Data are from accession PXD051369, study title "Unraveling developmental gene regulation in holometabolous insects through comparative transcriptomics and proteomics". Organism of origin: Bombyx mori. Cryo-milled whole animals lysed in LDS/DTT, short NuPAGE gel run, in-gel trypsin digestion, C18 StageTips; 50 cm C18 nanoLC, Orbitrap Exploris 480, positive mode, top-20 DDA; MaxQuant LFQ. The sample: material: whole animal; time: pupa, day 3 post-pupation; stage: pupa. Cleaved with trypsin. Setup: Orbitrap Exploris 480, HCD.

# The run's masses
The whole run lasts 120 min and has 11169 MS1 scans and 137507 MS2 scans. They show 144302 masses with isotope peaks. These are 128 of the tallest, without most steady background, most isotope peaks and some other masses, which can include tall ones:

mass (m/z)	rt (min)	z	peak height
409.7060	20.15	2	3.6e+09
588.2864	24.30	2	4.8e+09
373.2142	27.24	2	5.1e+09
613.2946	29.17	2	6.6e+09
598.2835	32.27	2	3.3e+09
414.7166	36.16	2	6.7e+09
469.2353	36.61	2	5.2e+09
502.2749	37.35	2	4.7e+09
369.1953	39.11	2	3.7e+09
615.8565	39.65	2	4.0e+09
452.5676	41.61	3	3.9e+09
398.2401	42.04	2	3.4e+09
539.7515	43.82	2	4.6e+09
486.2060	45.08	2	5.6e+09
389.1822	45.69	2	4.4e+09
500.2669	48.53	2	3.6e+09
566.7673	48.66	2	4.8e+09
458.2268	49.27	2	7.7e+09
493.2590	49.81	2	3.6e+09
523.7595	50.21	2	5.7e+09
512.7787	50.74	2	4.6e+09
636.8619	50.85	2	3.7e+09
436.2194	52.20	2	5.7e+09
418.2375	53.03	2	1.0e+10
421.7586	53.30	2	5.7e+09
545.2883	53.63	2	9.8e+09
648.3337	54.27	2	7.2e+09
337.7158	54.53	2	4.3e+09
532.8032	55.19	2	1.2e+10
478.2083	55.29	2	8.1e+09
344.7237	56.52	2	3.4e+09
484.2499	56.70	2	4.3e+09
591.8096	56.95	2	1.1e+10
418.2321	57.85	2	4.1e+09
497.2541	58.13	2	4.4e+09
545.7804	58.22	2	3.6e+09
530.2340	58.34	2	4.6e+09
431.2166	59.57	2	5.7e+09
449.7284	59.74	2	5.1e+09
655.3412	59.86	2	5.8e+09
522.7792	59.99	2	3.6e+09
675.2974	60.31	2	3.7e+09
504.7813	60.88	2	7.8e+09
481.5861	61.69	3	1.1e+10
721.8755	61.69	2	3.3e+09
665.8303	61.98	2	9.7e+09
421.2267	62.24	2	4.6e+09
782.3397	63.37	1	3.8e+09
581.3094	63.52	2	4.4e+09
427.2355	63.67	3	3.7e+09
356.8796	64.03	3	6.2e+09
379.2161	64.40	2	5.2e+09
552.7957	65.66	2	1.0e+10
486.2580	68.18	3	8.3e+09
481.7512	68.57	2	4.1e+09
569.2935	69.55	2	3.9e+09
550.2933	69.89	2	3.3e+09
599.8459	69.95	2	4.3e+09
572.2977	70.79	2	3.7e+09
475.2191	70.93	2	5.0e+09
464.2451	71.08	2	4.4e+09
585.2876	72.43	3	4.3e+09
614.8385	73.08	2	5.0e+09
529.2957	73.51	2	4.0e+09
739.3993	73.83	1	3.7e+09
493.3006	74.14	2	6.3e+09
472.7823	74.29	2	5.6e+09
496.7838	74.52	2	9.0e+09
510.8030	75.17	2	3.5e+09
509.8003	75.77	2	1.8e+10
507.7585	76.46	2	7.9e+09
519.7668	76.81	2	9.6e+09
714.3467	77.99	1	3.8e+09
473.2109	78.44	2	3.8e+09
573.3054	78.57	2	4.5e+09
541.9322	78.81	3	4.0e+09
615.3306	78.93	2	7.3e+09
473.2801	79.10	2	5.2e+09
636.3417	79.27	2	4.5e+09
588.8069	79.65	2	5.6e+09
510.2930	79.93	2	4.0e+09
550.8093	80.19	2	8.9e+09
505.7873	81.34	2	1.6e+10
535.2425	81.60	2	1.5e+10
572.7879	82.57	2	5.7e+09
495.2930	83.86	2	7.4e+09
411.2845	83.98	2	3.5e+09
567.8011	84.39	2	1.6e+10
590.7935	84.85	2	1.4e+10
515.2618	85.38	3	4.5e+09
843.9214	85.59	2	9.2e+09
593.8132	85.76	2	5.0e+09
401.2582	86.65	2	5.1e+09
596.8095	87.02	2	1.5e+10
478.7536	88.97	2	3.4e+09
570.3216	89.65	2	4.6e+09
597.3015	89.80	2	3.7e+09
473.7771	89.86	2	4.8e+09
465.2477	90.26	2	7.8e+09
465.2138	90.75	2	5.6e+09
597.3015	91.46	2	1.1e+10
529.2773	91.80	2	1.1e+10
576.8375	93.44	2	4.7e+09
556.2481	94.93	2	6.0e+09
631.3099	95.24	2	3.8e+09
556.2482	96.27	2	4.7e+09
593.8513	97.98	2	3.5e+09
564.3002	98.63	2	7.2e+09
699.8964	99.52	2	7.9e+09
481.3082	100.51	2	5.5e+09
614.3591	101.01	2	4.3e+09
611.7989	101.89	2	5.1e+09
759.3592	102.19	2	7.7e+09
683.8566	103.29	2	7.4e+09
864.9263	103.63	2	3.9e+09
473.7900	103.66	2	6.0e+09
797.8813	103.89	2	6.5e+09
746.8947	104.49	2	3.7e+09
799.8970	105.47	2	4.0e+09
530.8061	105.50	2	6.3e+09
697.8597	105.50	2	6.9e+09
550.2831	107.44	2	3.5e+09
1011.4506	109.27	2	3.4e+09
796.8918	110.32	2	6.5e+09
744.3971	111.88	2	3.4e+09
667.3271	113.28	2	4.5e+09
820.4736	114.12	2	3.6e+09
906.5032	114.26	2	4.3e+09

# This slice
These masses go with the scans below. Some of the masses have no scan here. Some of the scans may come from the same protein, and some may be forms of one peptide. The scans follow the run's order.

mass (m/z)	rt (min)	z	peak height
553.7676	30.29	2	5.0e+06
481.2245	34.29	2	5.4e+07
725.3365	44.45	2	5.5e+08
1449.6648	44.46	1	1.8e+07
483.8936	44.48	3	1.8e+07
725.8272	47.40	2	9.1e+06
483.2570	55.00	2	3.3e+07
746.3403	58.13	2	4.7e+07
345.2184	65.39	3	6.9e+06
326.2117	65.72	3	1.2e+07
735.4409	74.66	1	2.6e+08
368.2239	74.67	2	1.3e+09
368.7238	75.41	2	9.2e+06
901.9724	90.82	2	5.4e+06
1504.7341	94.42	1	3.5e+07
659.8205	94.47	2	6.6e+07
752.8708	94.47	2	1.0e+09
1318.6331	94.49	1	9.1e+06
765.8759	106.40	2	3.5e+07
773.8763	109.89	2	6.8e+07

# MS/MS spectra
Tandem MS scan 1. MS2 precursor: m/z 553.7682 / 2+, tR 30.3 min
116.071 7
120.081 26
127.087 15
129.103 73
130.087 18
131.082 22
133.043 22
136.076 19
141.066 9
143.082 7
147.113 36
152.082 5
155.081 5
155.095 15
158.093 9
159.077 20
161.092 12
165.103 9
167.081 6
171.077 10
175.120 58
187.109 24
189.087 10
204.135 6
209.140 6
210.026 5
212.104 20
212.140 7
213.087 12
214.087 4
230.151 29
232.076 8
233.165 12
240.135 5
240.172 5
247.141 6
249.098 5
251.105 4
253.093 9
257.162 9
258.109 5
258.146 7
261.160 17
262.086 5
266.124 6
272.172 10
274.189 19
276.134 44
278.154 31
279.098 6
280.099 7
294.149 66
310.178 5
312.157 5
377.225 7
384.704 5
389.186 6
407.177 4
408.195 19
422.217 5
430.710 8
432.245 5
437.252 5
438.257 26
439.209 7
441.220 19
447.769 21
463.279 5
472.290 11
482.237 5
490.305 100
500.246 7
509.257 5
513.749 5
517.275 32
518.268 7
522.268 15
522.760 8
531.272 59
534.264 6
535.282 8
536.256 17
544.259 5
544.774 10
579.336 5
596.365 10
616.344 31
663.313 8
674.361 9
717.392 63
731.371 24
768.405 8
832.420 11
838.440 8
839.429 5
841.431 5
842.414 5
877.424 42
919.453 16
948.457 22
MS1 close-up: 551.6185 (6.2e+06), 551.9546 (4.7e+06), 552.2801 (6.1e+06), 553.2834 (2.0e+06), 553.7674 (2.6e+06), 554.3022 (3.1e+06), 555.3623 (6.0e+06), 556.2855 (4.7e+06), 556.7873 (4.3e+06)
Peak identities:
- y1, 175.120
- y2, 274.189
- y4, 517.275
- y5, 616.344
- y6, 717.392
- y7, 877.424
- y8, 948.457
- b2, 159.077
- y1-NH3, 158.093
- y2-NH3, 257.162
- y4-NH3, 500.246
- b2-H2O, 141.066
- b3-H2O, 212.104
- a2, 131.082
- imm C(cam), 133.043
Top candidate: ASAC(cam)TVNEVR
Estimated confidence: confident, 99%

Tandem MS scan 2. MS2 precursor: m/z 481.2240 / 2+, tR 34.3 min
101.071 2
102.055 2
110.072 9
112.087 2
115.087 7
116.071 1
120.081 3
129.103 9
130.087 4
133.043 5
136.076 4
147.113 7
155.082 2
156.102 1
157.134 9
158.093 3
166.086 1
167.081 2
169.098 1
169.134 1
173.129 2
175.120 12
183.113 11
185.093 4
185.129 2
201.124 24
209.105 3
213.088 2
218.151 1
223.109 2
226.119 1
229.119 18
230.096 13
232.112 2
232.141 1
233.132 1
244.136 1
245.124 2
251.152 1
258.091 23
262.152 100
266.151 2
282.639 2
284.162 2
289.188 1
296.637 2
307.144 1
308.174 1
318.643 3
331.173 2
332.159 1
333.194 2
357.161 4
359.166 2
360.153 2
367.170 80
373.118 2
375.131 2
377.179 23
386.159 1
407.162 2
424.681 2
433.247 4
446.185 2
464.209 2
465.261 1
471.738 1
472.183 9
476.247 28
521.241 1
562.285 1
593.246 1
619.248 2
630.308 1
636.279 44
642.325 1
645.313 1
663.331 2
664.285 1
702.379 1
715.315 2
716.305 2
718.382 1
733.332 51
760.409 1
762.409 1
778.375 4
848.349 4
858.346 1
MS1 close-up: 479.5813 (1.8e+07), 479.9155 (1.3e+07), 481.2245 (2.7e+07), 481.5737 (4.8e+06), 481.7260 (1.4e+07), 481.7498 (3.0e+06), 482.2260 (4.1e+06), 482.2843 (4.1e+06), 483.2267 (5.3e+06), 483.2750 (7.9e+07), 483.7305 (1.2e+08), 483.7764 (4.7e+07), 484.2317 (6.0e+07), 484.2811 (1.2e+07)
Peak identities:
- y1, 175.120
- y2, 262.152
- y3, 377.179
- y4, 476.247
- y5, 636.279
- y5++, 318.643
- y6, 733.332
- y6++, 367.170
- y7++, 424.681
- b2, 229.119
- y1-NH3, 158.093
- y2-NH3, 245.124
- y3-H2O, 359.166
- y3-NH3, 360.153
- y5-NH3, 619.248
- y6-H2O, 715.315
- y6-NH3, 716.305
- a2, 201.124
- int. DP-CO, 185.093
- int. DP, 213.088
- int. PC(cam)-CO, 230.096
- int. PC(cam), 258.091
- int. PC(cam)V, 357.161
- int. DPC(cam), 373.118
- imm R-NH3, 112.087
- imm C(cam), 133.043
Top candidate: IDPC(cam)VN(deam)SR
Estimated confidence: confident, 99%

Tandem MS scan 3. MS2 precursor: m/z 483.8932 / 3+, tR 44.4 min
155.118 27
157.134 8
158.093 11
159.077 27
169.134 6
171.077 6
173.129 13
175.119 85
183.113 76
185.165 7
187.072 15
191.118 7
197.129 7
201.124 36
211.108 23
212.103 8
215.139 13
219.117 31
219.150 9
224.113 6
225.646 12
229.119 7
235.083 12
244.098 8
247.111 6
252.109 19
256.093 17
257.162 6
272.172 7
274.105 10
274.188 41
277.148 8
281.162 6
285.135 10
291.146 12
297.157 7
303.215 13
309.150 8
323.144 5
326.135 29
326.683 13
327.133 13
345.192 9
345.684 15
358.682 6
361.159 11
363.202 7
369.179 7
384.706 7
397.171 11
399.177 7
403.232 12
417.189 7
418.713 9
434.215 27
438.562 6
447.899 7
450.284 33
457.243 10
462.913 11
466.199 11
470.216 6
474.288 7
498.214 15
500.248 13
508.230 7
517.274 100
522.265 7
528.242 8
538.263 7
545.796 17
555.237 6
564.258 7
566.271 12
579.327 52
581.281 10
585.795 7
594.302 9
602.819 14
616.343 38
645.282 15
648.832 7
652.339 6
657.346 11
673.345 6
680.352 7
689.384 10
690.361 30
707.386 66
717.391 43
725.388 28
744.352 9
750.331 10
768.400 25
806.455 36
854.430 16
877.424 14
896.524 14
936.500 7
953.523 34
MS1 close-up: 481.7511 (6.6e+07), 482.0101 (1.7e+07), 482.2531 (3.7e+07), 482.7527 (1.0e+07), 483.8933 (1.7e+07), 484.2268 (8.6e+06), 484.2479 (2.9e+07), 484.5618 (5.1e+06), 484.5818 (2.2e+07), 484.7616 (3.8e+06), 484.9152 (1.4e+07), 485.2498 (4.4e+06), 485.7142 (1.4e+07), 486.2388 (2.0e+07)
Relative to scan 1, the neutral mass is about 343.14 Da heavier. Shared peaks include that scan's y1, y2, y4, y5, y6 and y7.
Peak identities:
- y1, 175.119
- y2, 274.188
- y3, 403.232
- y4, 517.274
- y5, 616.343
- y6, 717.391
- y7, 877.424
- b2, 229.119
- y1-NH3, 158.093
- y2-NH3, 257.162
- y4-NH3, 500.248
- b2-H2O, 211.108
- b3-H2O, 326.135
- b4-H2O, 397.171
- b6-H2O, 555.237
- a2, 201.124
- int. DAS-H2O, 256.093
- int. DAS, 274.105
Top candidate: EVDASAC(cam)TVNEVR
Estimated confidence: confident, 99%

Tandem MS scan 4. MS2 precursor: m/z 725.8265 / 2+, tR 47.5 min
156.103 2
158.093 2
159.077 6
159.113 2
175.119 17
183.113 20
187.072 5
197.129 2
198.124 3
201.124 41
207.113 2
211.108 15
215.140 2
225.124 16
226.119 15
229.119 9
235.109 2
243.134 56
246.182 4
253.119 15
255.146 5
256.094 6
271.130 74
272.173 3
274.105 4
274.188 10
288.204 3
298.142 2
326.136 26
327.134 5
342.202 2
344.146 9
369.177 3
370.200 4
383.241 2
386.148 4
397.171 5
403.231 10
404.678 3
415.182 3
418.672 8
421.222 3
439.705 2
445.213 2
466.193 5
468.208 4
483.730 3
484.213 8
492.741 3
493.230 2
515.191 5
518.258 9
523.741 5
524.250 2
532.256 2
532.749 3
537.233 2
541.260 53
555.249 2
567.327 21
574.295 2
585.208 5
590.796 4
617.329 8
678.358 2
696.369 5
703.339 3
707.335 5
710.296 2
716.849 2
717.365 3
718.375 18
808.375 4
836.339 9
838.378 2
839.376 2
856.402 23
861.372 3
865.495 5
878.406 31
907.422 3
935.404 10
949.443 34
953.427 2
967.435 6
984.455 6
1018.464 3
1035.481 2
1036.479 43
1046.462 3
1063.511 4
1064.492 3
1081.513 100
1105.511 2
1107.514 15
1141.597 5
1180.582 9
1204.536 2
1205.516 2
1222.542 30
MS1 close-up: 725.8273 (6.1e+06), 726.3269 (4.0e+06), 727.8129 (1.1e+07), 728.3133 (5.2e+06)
Compared with scan 3, the neutral mass is about 0.98 Da heavier. Recurring here: that scan's b2, y1, y2 and y3. Shifted by that mass: that scan's y4 to 518.258, y5 to 617.329, y6 to 718.375, y7 to 878.406.
Peak identities:
- y1, 175.119
- y2, 274.188
- y3, 403.231
- y4, 518.258
- y5, 617.329
- y6, 718.375
- y7, 878.406
- y7++, 439.705
- y8, 949.443
- y9, 1036.479
- y10, 1107.514
- y11, 1222.542
- b2, 229.119
- b3, 344.146
- b4, 415.182
- y1-NH3, 158.093
- y7-NH3, 861.372
- y9-H2O, 1018.464
- y11-H2O, 1204.536
- y11-NH3, 1205.516
- b2-H2O, 211.108
- b3-H2O, 326.136
- b4-H2O, 397.171
- a2, 201.124
- int. DAS-H2O, 256.094
- int. DAS, 274.105
Top candidate: EVDASAC(cam)TVN(deam)EVR
Estimated confidence: confident, 99%

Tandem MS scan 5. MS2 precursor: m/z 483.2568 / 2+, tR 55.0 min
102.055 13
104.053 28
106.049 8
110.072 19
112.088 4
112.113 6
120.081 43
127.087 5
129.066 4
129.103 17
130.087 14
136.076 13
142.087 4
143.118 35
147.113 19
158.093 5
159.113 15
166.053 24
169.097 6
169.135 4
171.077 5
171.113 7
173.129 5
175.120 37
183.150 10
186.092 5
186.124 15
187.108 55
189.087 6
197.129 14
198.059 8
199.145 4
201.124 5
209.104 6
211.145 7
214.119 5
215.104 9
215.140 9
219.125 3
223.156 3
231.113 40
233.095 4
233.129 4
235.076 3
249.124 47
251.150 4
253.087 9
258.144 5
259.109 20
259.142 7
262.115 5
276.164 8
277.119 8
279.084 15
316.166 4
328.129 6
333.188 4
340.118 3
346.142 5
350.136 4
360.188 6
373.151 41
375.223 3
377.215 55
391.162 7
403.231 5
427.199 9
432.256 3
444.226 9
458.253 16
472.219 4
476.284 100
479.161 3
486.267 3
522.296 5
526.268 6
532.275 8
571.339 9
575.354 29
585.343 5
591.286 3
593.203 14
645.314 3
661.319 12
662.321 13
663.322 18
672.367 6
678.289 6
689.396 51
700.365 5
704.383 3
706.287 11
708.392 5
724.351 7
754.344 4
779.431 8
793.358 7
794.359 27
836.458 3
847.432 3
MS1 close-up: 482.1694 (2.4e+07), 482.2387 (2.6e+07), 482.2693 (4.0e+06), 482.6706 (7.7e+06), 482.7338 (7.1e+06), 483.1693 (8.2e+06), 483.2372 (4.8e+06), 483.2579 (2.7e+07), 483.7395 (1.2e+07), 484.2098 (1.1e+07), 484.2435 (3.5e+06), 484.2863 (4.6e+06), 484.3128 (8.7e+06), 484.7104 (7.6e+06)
Peak identities:
- y1, 175.120
- y2, 276.164
- y3, 377.215
- y4, 476.284
- y5, 575.354
- y6, 689.396
- y7, 836.458
- b2, 277.119
- b3, 391.162
- y1-NH3, 158.093
- y2-NH3, 259.142
- y3-NH3, 360.188
- y6-NH3, 672.367
- b2-H2O, 259.109
- b3-H2O, 373.151
- b4-H2O, 472.219
- a1, 102.055
- a2, 249.124
- imm R-NH3, 112.088
- imm F, 120.081
Top candidate: EFNVVTTR
Estimated confidence: confident, 99%

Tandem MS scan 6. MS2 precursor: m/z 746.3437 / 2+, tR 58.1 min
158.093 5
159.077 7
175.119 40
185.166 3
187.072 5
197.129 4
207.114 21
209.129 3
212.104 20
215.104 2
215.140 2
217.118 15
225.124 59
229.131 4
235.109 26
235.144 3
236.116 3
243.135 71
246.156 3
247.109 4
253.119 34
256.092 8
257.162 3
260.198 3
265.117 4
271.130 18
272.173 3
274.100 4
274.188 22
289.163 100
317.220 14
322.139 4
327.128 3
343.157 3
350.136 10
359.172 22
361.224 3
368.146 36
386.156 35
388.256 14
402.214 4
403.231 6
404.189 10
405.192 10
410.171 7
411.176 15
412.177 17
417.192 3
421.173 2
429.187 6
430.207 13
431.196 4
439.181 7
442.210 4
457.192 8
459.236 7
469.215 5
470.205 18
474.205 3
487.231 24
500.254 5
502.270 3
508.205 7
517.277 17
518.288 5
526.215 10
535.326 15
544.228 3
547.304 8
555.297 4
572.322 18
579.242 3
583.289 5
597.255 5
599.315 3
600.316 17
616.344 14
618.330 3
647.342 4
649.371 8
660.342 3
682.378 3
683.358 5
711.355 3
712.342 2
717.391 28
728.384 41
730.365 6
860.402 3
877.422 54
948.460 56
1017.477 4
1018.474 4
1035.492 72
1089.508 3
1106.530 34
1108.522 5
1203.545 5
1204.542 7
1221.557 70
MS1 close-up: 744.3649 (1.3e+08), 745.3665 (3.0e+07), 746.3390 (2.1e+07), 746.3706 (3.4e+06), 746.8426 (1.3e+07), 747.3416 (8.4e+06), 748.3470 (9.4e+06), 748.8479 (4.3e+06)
Peak identities:
- y1, 175.119
- y2, 274.188
- y3, 403.231
- y4, 517.277
- y5, 616.344
- y6, 717.391
- y7, 877.422
- y8, 948.460
- y9, 1035.492
- y10, 1106.530
- y11, 1221.557
- b2, 271.130
- b3, 386.156
- b4, 457.192
- b5, 544.228
- y1-NH3, 158.093
- y2-NH3, 257.162
- y5-NH3, 599.315
- y7-NH3, 860.402
- y7-H2O++, 430.207
- y9-H2O, 1017.477
- y9-NH3, 1018.474
- y10-NH3, 1089.508
- y11-H2O, 1203.545
- b2-H2O, 253.119
- b3-H2O, 368.146
- b4-H2O, 439.181
- b5-H2O, 526.215
- b6-H2O, 597.255
- a2, 243.135
- int. AS, 159.077
- int. DA, 187.072
- int. VD, 215.104
- y11-H2O isotope, 1204.542
Top candidate: (ac)-EVDASAC(cam)TVNEVR
Estimated confidence: tentative, 45%

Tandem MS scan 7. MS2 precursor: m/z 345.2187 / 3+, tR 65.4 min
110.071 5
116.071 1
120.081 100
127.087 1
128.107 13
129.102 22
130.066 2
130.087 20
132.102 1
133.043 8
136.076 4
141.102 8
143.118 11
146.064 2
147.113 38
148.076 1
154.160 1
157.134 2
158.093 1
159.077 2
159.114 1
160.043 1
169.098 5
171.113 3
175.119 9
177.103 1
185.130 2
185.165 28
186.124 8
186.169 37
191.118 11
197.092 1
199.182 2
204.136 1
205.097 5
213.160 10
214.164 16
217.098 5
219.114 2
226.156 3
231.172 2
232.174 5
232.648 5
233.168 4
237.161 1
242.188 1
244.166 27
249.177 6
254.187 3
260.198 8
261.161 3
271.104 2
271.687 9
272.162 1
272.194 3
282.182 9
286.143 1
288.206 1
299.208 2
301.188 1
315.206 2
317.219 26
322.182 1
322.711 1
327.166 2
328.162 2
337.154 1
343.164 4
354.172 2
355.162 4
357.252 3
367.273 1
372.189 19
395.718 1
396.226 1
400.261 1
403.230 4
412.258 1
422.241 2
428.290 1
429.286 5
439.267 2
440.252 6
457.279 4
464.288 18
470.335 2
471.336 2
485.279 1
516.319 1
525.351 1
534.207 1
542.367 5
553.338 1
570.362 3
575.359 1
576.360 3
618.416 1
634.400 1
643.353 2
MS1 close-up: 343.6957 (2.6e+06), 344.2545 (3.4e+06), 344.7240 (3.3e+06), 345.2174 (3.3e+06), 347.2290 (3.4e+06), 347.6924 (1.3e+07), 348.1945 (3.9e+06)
Peak identities:
- y1, 147.113
- y2, 260.198
- y3, 317.219
- y3++, 159.114
- y4, 464.288
- y4++, 232.648
- y6, 634.400
- b1, 171.113
- b2, 299.208
- b3, 400.261
- b4, 457.279
- b5, 570.362
- y1-H2O, 129.102
- y1-NH3, 130.087
- y2-H2O, 242.188
- b2-NH3, 282.182
- b2-H2O++, 141.102
- b4-H2O, 439.267
- b4-NH3, 440.252
- b5-NH3, 553.338
- a1, 143.118
- a4, 429.286
- a5, 542.367
- int. TG, 159.077
- int. FG-CO, 177.103
- int. FG, 205.097
- int. LF-CO, 233.168
- int. LF, 261.161
- int. TGL, 272.162
- imm F, 120.081
Top candidate: (cam)-LKTGLFGLK
Estimated confidence: tentative, 55%
Not ruled out: LK(cam)TGLFGLK, doubtful, 20%
These differ only in where the modification sits.

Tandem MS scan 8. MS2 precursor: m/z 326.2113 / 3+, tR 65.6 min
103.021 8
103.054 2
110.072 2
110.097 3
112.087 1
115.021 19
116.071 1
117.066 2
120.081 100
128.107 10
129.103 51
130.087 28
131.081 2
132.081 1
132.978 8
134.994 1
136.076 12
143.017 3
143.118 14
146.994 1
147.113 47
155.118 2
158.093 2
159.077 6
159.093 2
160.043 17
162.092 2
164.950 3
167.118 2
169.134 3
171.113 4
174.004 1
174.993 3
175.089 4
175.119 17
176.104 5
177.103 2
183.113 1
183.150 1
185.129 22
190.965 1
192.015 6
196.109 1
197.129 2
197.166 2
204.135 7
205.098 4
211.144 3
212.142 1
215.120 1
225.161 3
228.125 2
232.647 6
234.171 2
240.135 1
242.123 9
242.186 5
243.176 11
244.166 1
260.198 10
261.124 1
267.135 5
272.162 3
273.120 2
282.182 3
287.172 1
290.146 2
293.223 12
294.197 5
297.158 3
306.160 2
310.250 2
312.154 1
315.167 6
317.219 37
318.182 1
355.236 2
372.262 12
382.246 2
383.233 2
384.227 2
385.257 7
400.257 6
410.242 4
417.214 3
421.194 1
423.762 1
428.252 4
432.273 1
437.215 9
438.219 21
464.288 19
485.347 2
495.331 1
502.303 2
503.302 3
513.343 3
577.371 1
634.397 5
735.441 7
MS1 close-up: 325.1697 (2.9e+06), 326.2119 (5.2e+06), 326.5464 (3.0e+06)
Peak identities:
- y1, 147.113
- y2, 260.198
- y3, 317.219
- y4, 464.288
- y4++, 232.647
- y5, 577.371
- y6, 634.397
- y7, 735.441
- y8++, 432.273
- b2, 242.186
- b4, 400.257
- b5, 513.343
- y1-H2O, 129.103
- y1-NH3, 130.087
- y8-NH3++, 423.762
- b2-NH3, 225.161
- b4-H2O, 382.246
- b4-NH3, 383.233
- b5-H2O, 495.331
- a4, 372.262
- a5, 485.347
- int. TG-CO, 131.081
- int. GL-CO, 143.118
- int. TG, 159.077
- int. GL, 171.113
- int. FG-CO, 177.103
- int. FG, 205.098
- int. TGL, 272.162
- int. KTG, 287.172
- int. GLF, 318.182
- imm F, 120.081
Top candidate: LKTGLFGLK
Estimated confidence: confident, 99%

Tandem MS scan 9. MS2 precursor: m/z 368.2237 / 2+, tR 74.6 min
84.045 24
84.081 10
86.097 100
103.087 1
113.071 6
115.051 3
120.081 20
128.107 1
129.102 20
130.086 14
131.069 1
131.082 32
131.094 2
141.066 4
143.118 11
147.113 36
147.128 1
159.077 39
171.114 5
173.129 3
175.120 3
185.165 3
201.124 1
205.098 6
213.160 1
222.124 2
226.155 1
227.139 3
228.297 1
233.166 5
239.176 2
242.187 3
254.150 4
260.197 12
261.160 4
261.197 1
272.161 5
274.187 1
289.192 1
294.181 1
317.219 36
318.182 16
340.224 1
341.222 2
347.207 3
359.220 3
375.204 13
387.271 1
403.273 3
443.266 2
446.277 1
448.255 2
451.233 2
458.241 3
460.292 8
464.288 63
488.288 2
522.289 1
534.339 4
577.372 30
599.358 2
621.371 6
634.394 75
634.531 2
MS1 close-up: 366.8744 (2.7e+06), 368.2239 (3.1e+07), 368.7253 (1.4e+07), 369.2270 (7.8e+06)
Against scan 8, the neutral mass is about 241.18 Da lighter. Recurring here: scan 8's y1, y2, y3, y4, y5 and y6. Moved by the same mass: that scan's b4 to 159.077 (b2 here), b5 to 272.161 (b3 here).
Peak identities:
- y1, 147.113
- y2, 260.197
- y3, 317.219
- y4, 464.288
- y5, 577.372
- y5++, 289.192
- y6, 634.394
- b2, 159.077
- b3, 272.161
- y1-H2O, 129.102
- y1-NH3, 130.086
- y2-H2O, 242.187
- y4-H2O, 446.277
- b2-H2O, 141.066
- b3-H2O, 254.150
- b5-H2O, 458.241
- a2, 131.082
- parent-H2O++, 359.220
- int. GL-CO, 143.118
- int. GL, 171.114
- int. FG, 205.098
- int. LF-CO, 233.166
- int. LF, 261.160
- int. GLF, 318.182
- int. GLFG, 375.204
- imm K-NH3, 84.081
- imm L/I, 86.097
- imm F, 120.081
Top candidate: TGLFGLK
Estimated confidence: fairly confident, 95%

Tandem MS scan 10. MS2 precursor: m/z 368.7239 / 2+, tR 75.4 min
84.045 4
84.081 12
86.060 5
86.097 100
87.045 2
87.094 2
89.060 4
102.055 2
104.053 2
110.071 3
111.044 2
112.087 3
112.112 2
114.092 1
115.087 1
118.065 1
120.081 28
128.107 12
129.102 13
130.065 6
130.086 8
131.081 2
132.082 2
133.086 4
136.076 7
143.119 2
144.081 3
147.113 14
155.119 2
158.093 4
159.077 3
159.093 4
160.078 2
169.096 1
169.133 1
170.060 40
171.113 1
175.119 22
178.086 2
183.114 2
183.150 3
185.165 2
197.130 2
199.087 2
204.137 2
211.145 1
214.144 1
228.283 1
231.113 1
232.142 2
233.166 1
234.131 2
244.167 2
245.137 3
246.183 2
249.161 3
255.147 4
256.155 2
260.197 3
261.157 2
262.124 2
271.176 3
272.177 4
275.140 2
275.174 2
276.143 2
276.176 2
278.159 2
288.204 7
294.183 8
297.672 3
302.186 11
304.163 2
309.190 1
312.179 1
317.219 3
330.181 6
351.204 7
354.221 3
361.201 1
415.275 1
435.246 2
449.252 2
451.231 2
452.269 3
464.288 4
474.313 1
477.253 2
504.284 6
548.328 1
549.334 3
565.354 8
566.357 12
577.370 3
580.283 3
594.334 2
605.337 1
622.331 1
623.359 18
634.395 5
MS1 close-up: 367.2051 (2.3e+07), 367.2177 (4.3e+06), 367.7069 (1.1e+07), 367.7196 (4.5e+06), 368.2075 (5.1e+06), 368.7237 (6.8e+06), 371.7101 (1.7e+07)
Peak identities:
- y1, 147.113
- y2, 260.197
- y3, 317.219
- y4, 464.288
- y5, 577.370
- y6, 634.395
- b2, 159.077
- y1-H2O, 129.102
- y1-NH3, 130.086
- y6-NH3++, 309.190
- a2, 131.081
- a3, 244.167
- imm K-NH3, 84.081
- imm L/I, 86.097
- imm F, 120.081
Top candidate: TGLFGLK as its M+1 isotope
Estimated confidence: fairly confident, 90%

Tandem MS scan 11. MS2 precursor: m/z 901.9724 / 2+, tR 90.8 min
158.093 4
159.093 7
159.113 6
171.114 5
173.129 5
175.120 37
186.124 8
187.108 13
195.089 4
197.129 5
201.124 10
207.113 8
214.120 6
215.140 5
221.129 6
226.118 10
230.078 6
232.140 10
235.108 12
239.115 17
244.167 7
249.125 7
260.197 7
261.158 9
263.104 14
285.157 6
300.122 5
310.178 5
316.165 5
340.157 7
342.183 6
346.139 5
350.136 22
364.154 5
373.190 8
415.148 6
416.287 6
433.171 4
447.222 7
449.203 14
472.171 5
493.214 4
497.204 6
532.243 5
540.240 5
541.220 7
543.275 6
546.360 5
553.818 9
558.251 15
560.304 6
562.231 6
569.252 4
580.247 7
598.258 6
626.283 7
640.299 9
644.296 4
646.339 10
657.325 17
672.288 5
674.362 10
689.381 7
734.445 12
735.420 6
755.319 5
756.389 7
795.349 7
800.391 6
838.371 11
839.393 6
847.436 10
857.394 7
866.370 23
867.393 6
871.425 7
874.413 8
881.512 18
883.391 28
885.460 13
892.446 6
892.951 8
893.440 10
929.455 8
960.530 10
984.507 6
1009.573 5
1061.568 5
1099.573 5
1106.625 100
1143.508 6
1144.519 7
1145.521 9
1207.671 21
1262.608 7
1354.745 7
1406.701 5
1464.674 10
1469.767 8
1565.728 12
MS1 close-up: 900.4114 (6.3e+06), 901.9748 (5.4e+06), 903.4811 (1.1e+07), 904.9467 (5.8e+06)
Peak identities:
- y2, 260.197
- y4, 546.360
- y6, 734.445
- y7, 881.512
- y8, 1009.573
- y9, 1106.625
- y9++, 553.818
- y10, 1207.671
- y11, 1354.745
- y12, 1469.767
- b2, 187.108
- b4, 449.203
- b3-H2O, 316.165
- a2, 159.113
- int. DFT-H2O, 346.139
- int. SFD, 350.136
- int. DFT, 364.154
- int. PQF, 373.190
- int. SFDF, 497.204
Top candidate: VSFDFTPQFSTTK(cam)LK
Estimated confidence: leaning, 70%

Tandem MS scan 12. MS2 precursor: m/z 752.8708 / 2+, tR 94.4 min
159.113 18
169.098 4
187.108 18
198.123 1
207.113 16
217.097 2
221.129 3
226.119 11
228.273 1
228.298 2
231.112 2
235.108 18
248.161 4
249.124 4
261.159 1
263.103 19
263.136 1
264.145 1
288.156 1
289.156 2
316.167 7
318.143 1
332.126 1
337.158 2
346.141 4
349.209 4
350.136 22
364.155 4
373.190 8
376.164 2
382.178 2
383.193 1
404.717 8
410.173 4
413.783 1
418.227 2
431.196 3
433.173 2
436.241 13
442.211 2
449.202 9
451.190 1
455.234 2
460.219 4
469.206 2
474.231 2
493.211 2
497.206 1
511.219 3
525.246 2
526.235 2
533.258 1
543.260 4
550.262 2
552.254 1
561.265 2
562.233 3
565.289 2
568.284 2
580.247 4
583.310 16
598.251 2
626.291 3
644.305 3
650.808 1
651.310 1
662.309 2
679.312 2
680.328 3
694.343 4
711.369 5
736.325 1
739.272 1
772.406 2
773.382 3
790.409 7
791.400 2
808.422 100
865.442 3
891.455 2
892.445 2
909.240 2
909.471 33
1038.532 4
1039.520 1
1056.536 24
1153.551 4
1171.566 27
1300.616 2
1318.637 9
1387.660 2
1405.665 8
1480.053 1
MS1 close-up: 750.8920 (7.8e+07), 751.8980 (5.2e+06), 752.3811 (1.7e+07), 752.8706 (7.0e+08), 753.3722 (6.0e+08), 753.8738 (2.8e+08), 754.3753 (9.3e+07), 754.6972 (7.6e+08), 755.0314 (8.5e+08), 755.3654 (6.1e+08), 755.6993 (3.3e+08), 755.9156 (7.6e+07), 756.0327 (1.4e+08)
Peak identities:
- y2, 248.161
- y3, 349.209
- y4, 436.241
- y5, 583.310
- y6, 711.369
- y7, 808.422
- y7++, 404.717
- y8, 909.471
- y8++, 455.234
- y9, 1056.536
- y10, 1171.566
- y11, 1318.637
- y12, 1405.665
- b2, 187.108
- b4, 449.202
- y4-H2O, 418.227
- y6-NH3, 694.343
- y7-H2O, 790.409
- y7-NH3, 791.400
- y8-H2O, 891.455
- y8-NH3, 892.445
- y9-H2O, 1038.532
- y9-NH3, 1039.520
- y10-H2O, 1153.551
- y11-H2O, 1300.616
- y11-NH3++, 651.310
- y12-H2O, 1387.660
- b2-H2O, 169.098
- b3-H2O, 316.167
- b4-H2O, 431.196
- b6-H2O, 679.312
- a2, 159.113
- int. PQ-CO, 198.123
- int. SF-CO, 207.113
- int. SF-H2O, 217.097
- int. FT-CO, 221.129
- int. PQ, 226.119
- int. FT-H2O, 231.112
- int. SF, 235.108
- int. FT, 249.124
- int. FD, 263.103
- int. SFD-H2O, 332.126
- int. SFD, 350.136
- int. PQF, 373.190
- int. FDF, 410.173
- int. PQFS, 460.219
- int. SFDF, 497.206
- int. FDFT, 511.219
- int. PQFST, 561.265
Top candidate: VSFDFTPQFSTTK
Estimated confidence: confident, 99%

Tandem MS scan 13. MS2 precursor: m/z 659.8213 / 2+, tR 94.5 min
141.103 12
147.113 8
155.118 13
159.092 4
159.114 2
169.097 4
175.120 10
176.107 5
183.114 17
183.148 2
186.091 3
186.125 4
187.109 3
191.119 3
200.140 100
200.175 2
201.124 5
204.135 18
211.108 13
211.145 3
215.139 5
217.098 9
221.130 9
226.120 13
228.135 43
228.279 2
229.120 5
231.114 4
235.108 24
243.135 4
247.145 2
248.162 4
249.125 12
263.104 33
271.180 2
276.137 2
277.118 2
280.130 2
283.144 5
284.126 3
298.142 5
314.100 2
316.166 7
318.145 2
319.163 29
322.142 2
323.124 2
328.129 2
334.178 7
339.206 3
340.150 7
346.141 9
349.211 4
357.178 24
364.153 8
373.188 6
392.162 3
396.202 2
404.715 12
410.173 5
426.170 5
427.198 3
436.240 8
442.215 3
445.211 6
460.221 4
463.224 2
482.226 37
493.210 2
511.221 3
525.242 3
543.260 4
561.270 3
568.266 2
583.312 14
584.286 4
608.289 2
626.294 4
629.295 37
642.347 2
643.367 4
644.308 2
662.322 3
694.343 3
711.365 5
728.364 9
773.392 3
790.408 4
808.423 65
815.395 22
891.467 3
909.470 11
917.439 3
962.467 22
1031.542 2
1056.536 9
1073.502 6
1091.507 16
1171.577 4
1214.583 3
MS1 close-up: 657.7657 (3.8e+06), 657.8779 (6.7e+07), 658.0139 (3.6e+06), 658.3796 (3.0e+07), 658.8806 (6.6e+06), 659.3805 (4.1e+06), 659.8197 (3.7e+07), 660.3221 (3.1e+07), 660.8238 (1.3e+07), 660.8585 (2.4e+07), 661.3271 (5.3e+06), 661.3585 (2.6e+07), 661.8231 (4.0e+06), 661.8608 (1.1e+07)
Relative to scan 12, this peptide measures about 186.10 Da lighter. The two peak together, so the shorter may have broken off the longer in the ion source. Recurring here: that scan's y4, y5, y6, y7, y7++, y8, y9 and y10. Shifted by that mass: scan 12's b4 to 263.104 (b2 here).
Peak identities:
- y1, 147.113
- y2, 248.162
- y3, 349.211
- y4, 436.240
- y5, 583.312
- y6, 711.365
- y7, 808.423
- y7++, 404.715
- y8, 909.470
- y9, 1056.536
- y10, 1171.577
- b2, 263.104
- b3, 410.173
- b4, 511.221
- y6-NH3, 694.343
- y7-H2O, 790.408
- y7-NH3++, 396.202
- y8-H2O, 891.467
- b3-H2O, 392.162
- b4-H2O, 493.210
- a2, 235.108
- int. DFT-H2O, 346.141
- int. DFT, 364.153
- int. PQF, 373.188
- int. PQFS, 460.221
- int. PQFST, 561.270
- int. PQFSTT, 662.322
Top candidate: FDFTPQFSTTK
Estimated confidence: confident, 99%

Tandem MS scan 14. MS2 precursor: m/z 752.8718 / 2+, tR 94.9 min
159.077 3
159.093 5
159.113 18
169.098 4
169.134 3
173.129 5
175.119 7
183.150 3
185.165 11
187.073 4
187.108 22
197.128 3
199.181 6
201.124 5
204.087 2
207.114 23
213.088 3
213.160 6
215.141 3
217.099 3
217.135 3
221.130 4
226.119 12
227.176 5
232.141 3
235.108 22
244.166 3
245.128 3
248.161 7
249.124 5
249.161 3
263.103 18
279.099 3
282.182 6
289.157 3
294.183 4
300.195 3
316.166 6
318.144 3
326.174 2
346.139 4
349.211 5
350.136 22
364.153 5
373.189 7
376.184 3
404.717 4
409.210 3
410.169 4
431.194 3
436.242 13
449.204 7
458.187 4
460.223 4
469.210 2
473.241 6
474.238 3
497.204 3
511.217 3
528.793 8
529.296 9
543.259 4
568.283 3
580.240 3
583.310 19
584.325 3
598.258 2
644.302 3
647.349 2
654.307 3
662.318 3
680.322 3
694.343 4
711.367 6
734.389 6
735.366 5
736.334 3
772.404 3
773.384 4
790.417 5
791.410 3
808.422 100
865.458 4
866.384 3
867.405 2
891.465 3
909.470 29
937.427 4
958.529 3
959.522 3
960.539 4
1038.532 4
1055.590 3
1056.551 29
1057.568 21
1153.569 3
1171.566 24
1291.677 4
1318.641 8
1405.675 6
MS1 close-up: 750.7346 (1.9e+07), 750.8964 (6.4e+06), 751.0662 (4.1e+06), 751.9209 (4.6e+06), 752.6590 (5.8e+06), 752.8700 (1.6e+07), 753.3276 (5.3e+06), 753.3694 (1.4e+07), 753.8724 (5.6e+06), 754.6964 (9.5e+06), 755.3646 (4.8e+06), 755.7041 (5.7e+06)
The same precursor as scan 12. Recurring here: scan 12's y5, y6, y7, y7++, y8, y10, y11 and y12.
Peak identities:
- y2, 248.161
- y3, 349.211
- y4, 436.242
- y5, 583.310
- y6, 711.367
- y7, 808.422
- y7++, 404.717
- y8, 909.470
- y10, 1171.566
- y11, 1318.641
- y12, 1405.675
- b2, 187.108
- b4, 449.204
- y6-NH3, 694.343
- y7-H2O, 790.417
- y8-H2O, 891.465
- y9-H2O, 1038.532
- b2-H2O, 169.098
- b3-H2O, 316.166
- b4-H2O, 431.194
- a2, 159.113
- int. SF-CO, 207.114
- int. SF-H2O, 217.099
- int. FT-CO, 221.130
- int. PQ, 226.119
- int. SF, 235.108
- int. FT, 249.124
- int. FD, 263.103
- int. DFT-H2O, 346.139
- int. SFD, 350.136
- int. DFT, 364.153
- int. PQF, 373.189
- int. PQFS, 460.223
- int. FTPQ, 474.238
- int. SFDF, 497.204
- int. FDFT, 511.217
- int. PQFSTT, 662.318
Top candidate: VSFDFTPQFSTTK
Estimated confidence: confident, 99%

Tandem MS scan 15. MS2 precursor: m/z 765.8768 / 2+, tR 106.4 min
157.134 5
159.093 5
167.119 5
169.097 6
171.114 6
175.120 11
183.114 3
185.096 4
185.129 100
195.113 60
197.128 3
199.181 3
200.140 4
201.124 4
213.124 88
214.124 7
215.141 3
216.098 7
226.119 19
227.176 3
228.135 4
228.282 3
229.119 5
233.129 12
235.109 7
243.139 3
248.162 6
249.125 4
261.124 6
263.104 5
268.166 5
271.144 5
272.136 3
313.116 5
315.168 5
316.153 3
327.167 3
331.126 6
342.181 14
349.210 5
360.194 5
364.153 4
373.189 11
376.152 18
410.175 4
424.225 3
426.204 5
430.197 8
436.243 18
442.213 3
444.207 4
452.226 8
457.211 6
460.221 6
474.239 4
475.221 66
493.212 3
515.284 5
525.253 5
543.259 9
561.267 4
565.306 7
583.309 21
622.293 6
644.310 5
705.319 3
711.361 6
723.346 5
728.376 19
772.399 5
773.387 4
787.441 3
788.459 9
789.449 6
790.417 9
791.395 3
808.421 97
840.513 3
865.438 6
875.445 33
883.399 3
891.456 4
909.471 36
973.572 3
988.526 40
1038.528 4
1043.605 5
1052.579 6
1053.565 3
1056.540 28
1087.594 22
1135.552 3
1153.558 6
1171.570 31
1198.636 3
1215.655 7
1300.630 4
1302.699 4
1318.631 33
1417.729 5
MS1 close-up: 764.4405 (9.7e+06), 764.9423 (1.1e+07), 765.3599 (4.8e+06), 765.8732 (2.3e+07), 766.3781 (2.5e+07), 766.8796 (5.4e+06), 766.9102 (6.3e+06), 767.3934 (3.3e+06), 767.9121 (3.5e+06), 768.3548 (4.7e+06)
Against scan 14, the neutral mass is about 26.01 Da heavier. Shared peaks include that scan's y2, y3, y4, y5, y7, y8, y10 and y11. Shifted by that mass: that scan's b2 to 213.124, b4 to 475.221.
Peak identities:
- y2, 248.162
- y3, 349.210
- y4, 436.243
- y5, 583.309
- y7, 808.421
- y8, 909.471
- y9, 1056.540
- y10, 1171.570
- y11, 1318.631
- b2, 213.124
- b3, 360.194
- b4, 475.221
- b5, 622.293
- b6, 723.346
- y5-H2O, 565.306
- y7-H2O, 790.417
- y7-NH3, 791.395
- y8-H2O, 891.456
- y9-H2O, 1038.528
- y10-H2O, 1153.558
- y11-H2O, 1300.630
- b2-H2O, 195.113
- b3-H2O, 342.181
- b4-H2O, 457.211
- a2, 185.129
- int. PQ, 226.119
- int. SF, 235.109
- int. FT, 249.125
- int. FD, 263.104
- int. TPQ, 327.167
- int. DFT, 364.153
- int. PQF, 373.189
- int. FDF, 410.175
- int. PQFS, 460.221
- int. FTPQ, 474.239
- int. PQFST, 561.267
Top candidate: (+26)-VSFDFTPQFSTTK
Estimated confidence: fairly confident, 90%

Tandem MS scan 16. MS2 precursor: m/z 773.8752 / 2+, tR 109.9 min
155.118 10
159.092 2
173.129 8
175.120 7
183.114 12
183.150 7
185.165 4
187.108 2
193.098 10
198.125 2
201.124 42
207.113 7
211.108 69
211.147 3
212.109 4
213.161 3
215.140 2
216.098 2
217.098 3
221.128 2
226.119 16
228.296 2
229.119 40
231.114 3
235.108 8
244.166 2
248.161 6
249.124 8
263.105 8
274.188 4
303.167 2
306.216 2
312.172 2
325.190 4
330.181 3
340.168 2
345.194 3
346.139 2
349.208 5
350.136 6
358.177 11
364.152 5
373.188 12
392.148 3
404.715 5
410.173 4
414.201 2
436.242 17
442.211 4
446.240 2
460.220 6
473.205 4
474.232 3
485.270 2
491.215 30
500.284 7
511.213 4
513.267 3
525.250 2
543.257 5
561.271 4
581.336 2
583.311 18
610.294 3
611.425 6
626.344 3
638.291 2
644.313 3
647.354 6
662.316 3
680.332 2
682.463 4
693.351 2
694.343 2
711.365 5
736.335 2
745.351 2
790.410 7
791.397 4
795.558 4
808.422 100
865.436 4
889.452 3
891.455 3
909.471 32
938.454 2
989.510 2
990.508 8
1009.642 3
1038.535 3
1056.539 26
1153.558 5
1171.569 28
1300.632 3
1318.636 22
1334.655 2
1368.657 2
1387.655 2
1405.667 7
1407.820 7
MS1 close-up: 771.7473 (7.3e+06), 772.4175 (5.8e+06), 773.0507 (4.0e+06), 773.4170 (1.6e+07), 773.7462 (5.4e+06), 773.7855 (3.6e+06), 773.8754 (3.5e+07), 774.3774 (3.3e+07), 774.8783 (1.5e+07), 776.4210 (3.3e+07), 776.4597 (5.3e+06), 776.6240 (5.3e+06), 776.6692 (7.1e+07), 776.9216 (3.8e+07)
Compared with scan 14, this peptide measures about 42.01 Da heavier. The peaks in common include that scan's y5, y6, y7, y7++, y8, y10, y11 and y12. Moved by the same mass: scan 14's b2 to 229.119, b4 to 491.215.
Peak identities:
- y2, 248.161
- y3, 349.208
- y4, 436.242
- y5, 583.311
- y6, 711.365
- y7, 808.422
- y7++, 404.715
- y8, 909.471
- y9, 1056.539
- y10, 1171.569
- y11, 1318.636
- y12, 1405.667
- b2, 229.119
- b4, 491.215
- y6-NH3, 694.343
- y7-H2O, 790.410
- y7-NH3, 791.397
- y8-H2O, 891.455
- y9-H2O, 1038.535
- y10-H2O, 1153.558
- y11-H2O, 1300.632
- y12-H2O, 1387.655
- b2-H2O, 211.108
- b3-H2O, 358.177
- b4-H2O, 473.205
- a2, 201.124
- int. PQ-CO, 198.125
- int. SF-CO, 207.113
- int. SF-H2O, 217.098
- int. FT-CO, 221.128
- int. PQ, 226.119
- int. FT-H2O, 231.114
- int. SF, 235.108
- int. FT, 249.124
- int. FD, 263.105
- int. DFT-H2O, 346.139
- int. SFD, 350.136
- int. DFT, 364.152
- int. PQF, 373.188
- int. FDF, 410.173
- int. PQFS, 460.220
- int. FTPQ, 474.232
- int. PQFST, 561.271
- int. PQFSTT, 662.316
Top candidate: (ac)-VSFDFTPQFSTTK
Estimated confidence: fairly confident, 90%

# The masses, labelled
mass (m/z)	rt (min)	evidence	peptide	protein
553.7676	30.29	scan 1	ASAC(cam)TVNEVR	NPC2a
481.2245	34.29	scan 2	IDPC(cam)VN(deam)SR	NPC2a
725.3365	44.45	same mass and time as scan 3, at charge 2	EVDASAC(cam)TVNEVR	NPC2a
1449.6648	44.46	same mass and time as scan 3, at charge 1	EVDASAC(cam)TVNEVR	NPC2a
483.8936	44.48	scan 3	EVDASAC(cam)TVNEVR	NPC2a
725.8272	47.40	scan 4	EVDASAC(cam)TVN(deam)EVR	NPC2a
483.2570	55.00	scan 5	EFNVVTTR	NPC2a
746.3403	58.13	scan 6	(ac)-EVDASAC(cam)TVNEVR (only a guess)	NPC2a, if the peptide is right
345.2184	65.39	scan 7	(cam)-LKTGLFGLK (uncertain)	NPC2a, if the peptide is right
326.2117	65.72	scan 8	LKTGLFGLK	NPC2a
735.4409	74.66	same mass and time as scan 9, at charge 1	TGLFGLK	NPC2a
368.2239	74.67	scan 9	TGLFGLK	NPC2a
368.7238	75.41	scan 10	TGLFGLK as its M+1 isotope	NPC2a
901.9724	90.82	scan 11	VSFDFTPQFSTTK(cam)LK (uncertain)	NPC2a, if the peptide is right
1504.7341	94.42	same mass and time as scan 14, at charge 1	VSFDFTPQFSTTK	NPC2a
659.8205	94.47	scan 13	FDFTPQFSTTK	NPC2a
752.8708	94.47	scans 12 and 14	VSFDFTPQFSTTK	NPC2a
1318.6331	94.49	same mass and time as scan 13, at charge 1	FDFTPQFSTTK	NPC2a
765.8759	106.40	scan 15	(+26)-VSFDFTPQFSTTK	NPC2a
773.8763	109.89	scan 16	(ac)-VSFDFTPQFSTTK	NPC2a

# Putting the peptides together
- Scans 1, 2, 3, 4, 5, 8, 9, 10, 12, 13, 14, 15 and 16: 8 peptides of Niemann-Pick disease type-C2 like protein (NPC2a, Q69FX2). These scans cover residues 19-26, 30-50 and 62-83 of its 154 residues. Scans 6, 7 and 11 may belong here too.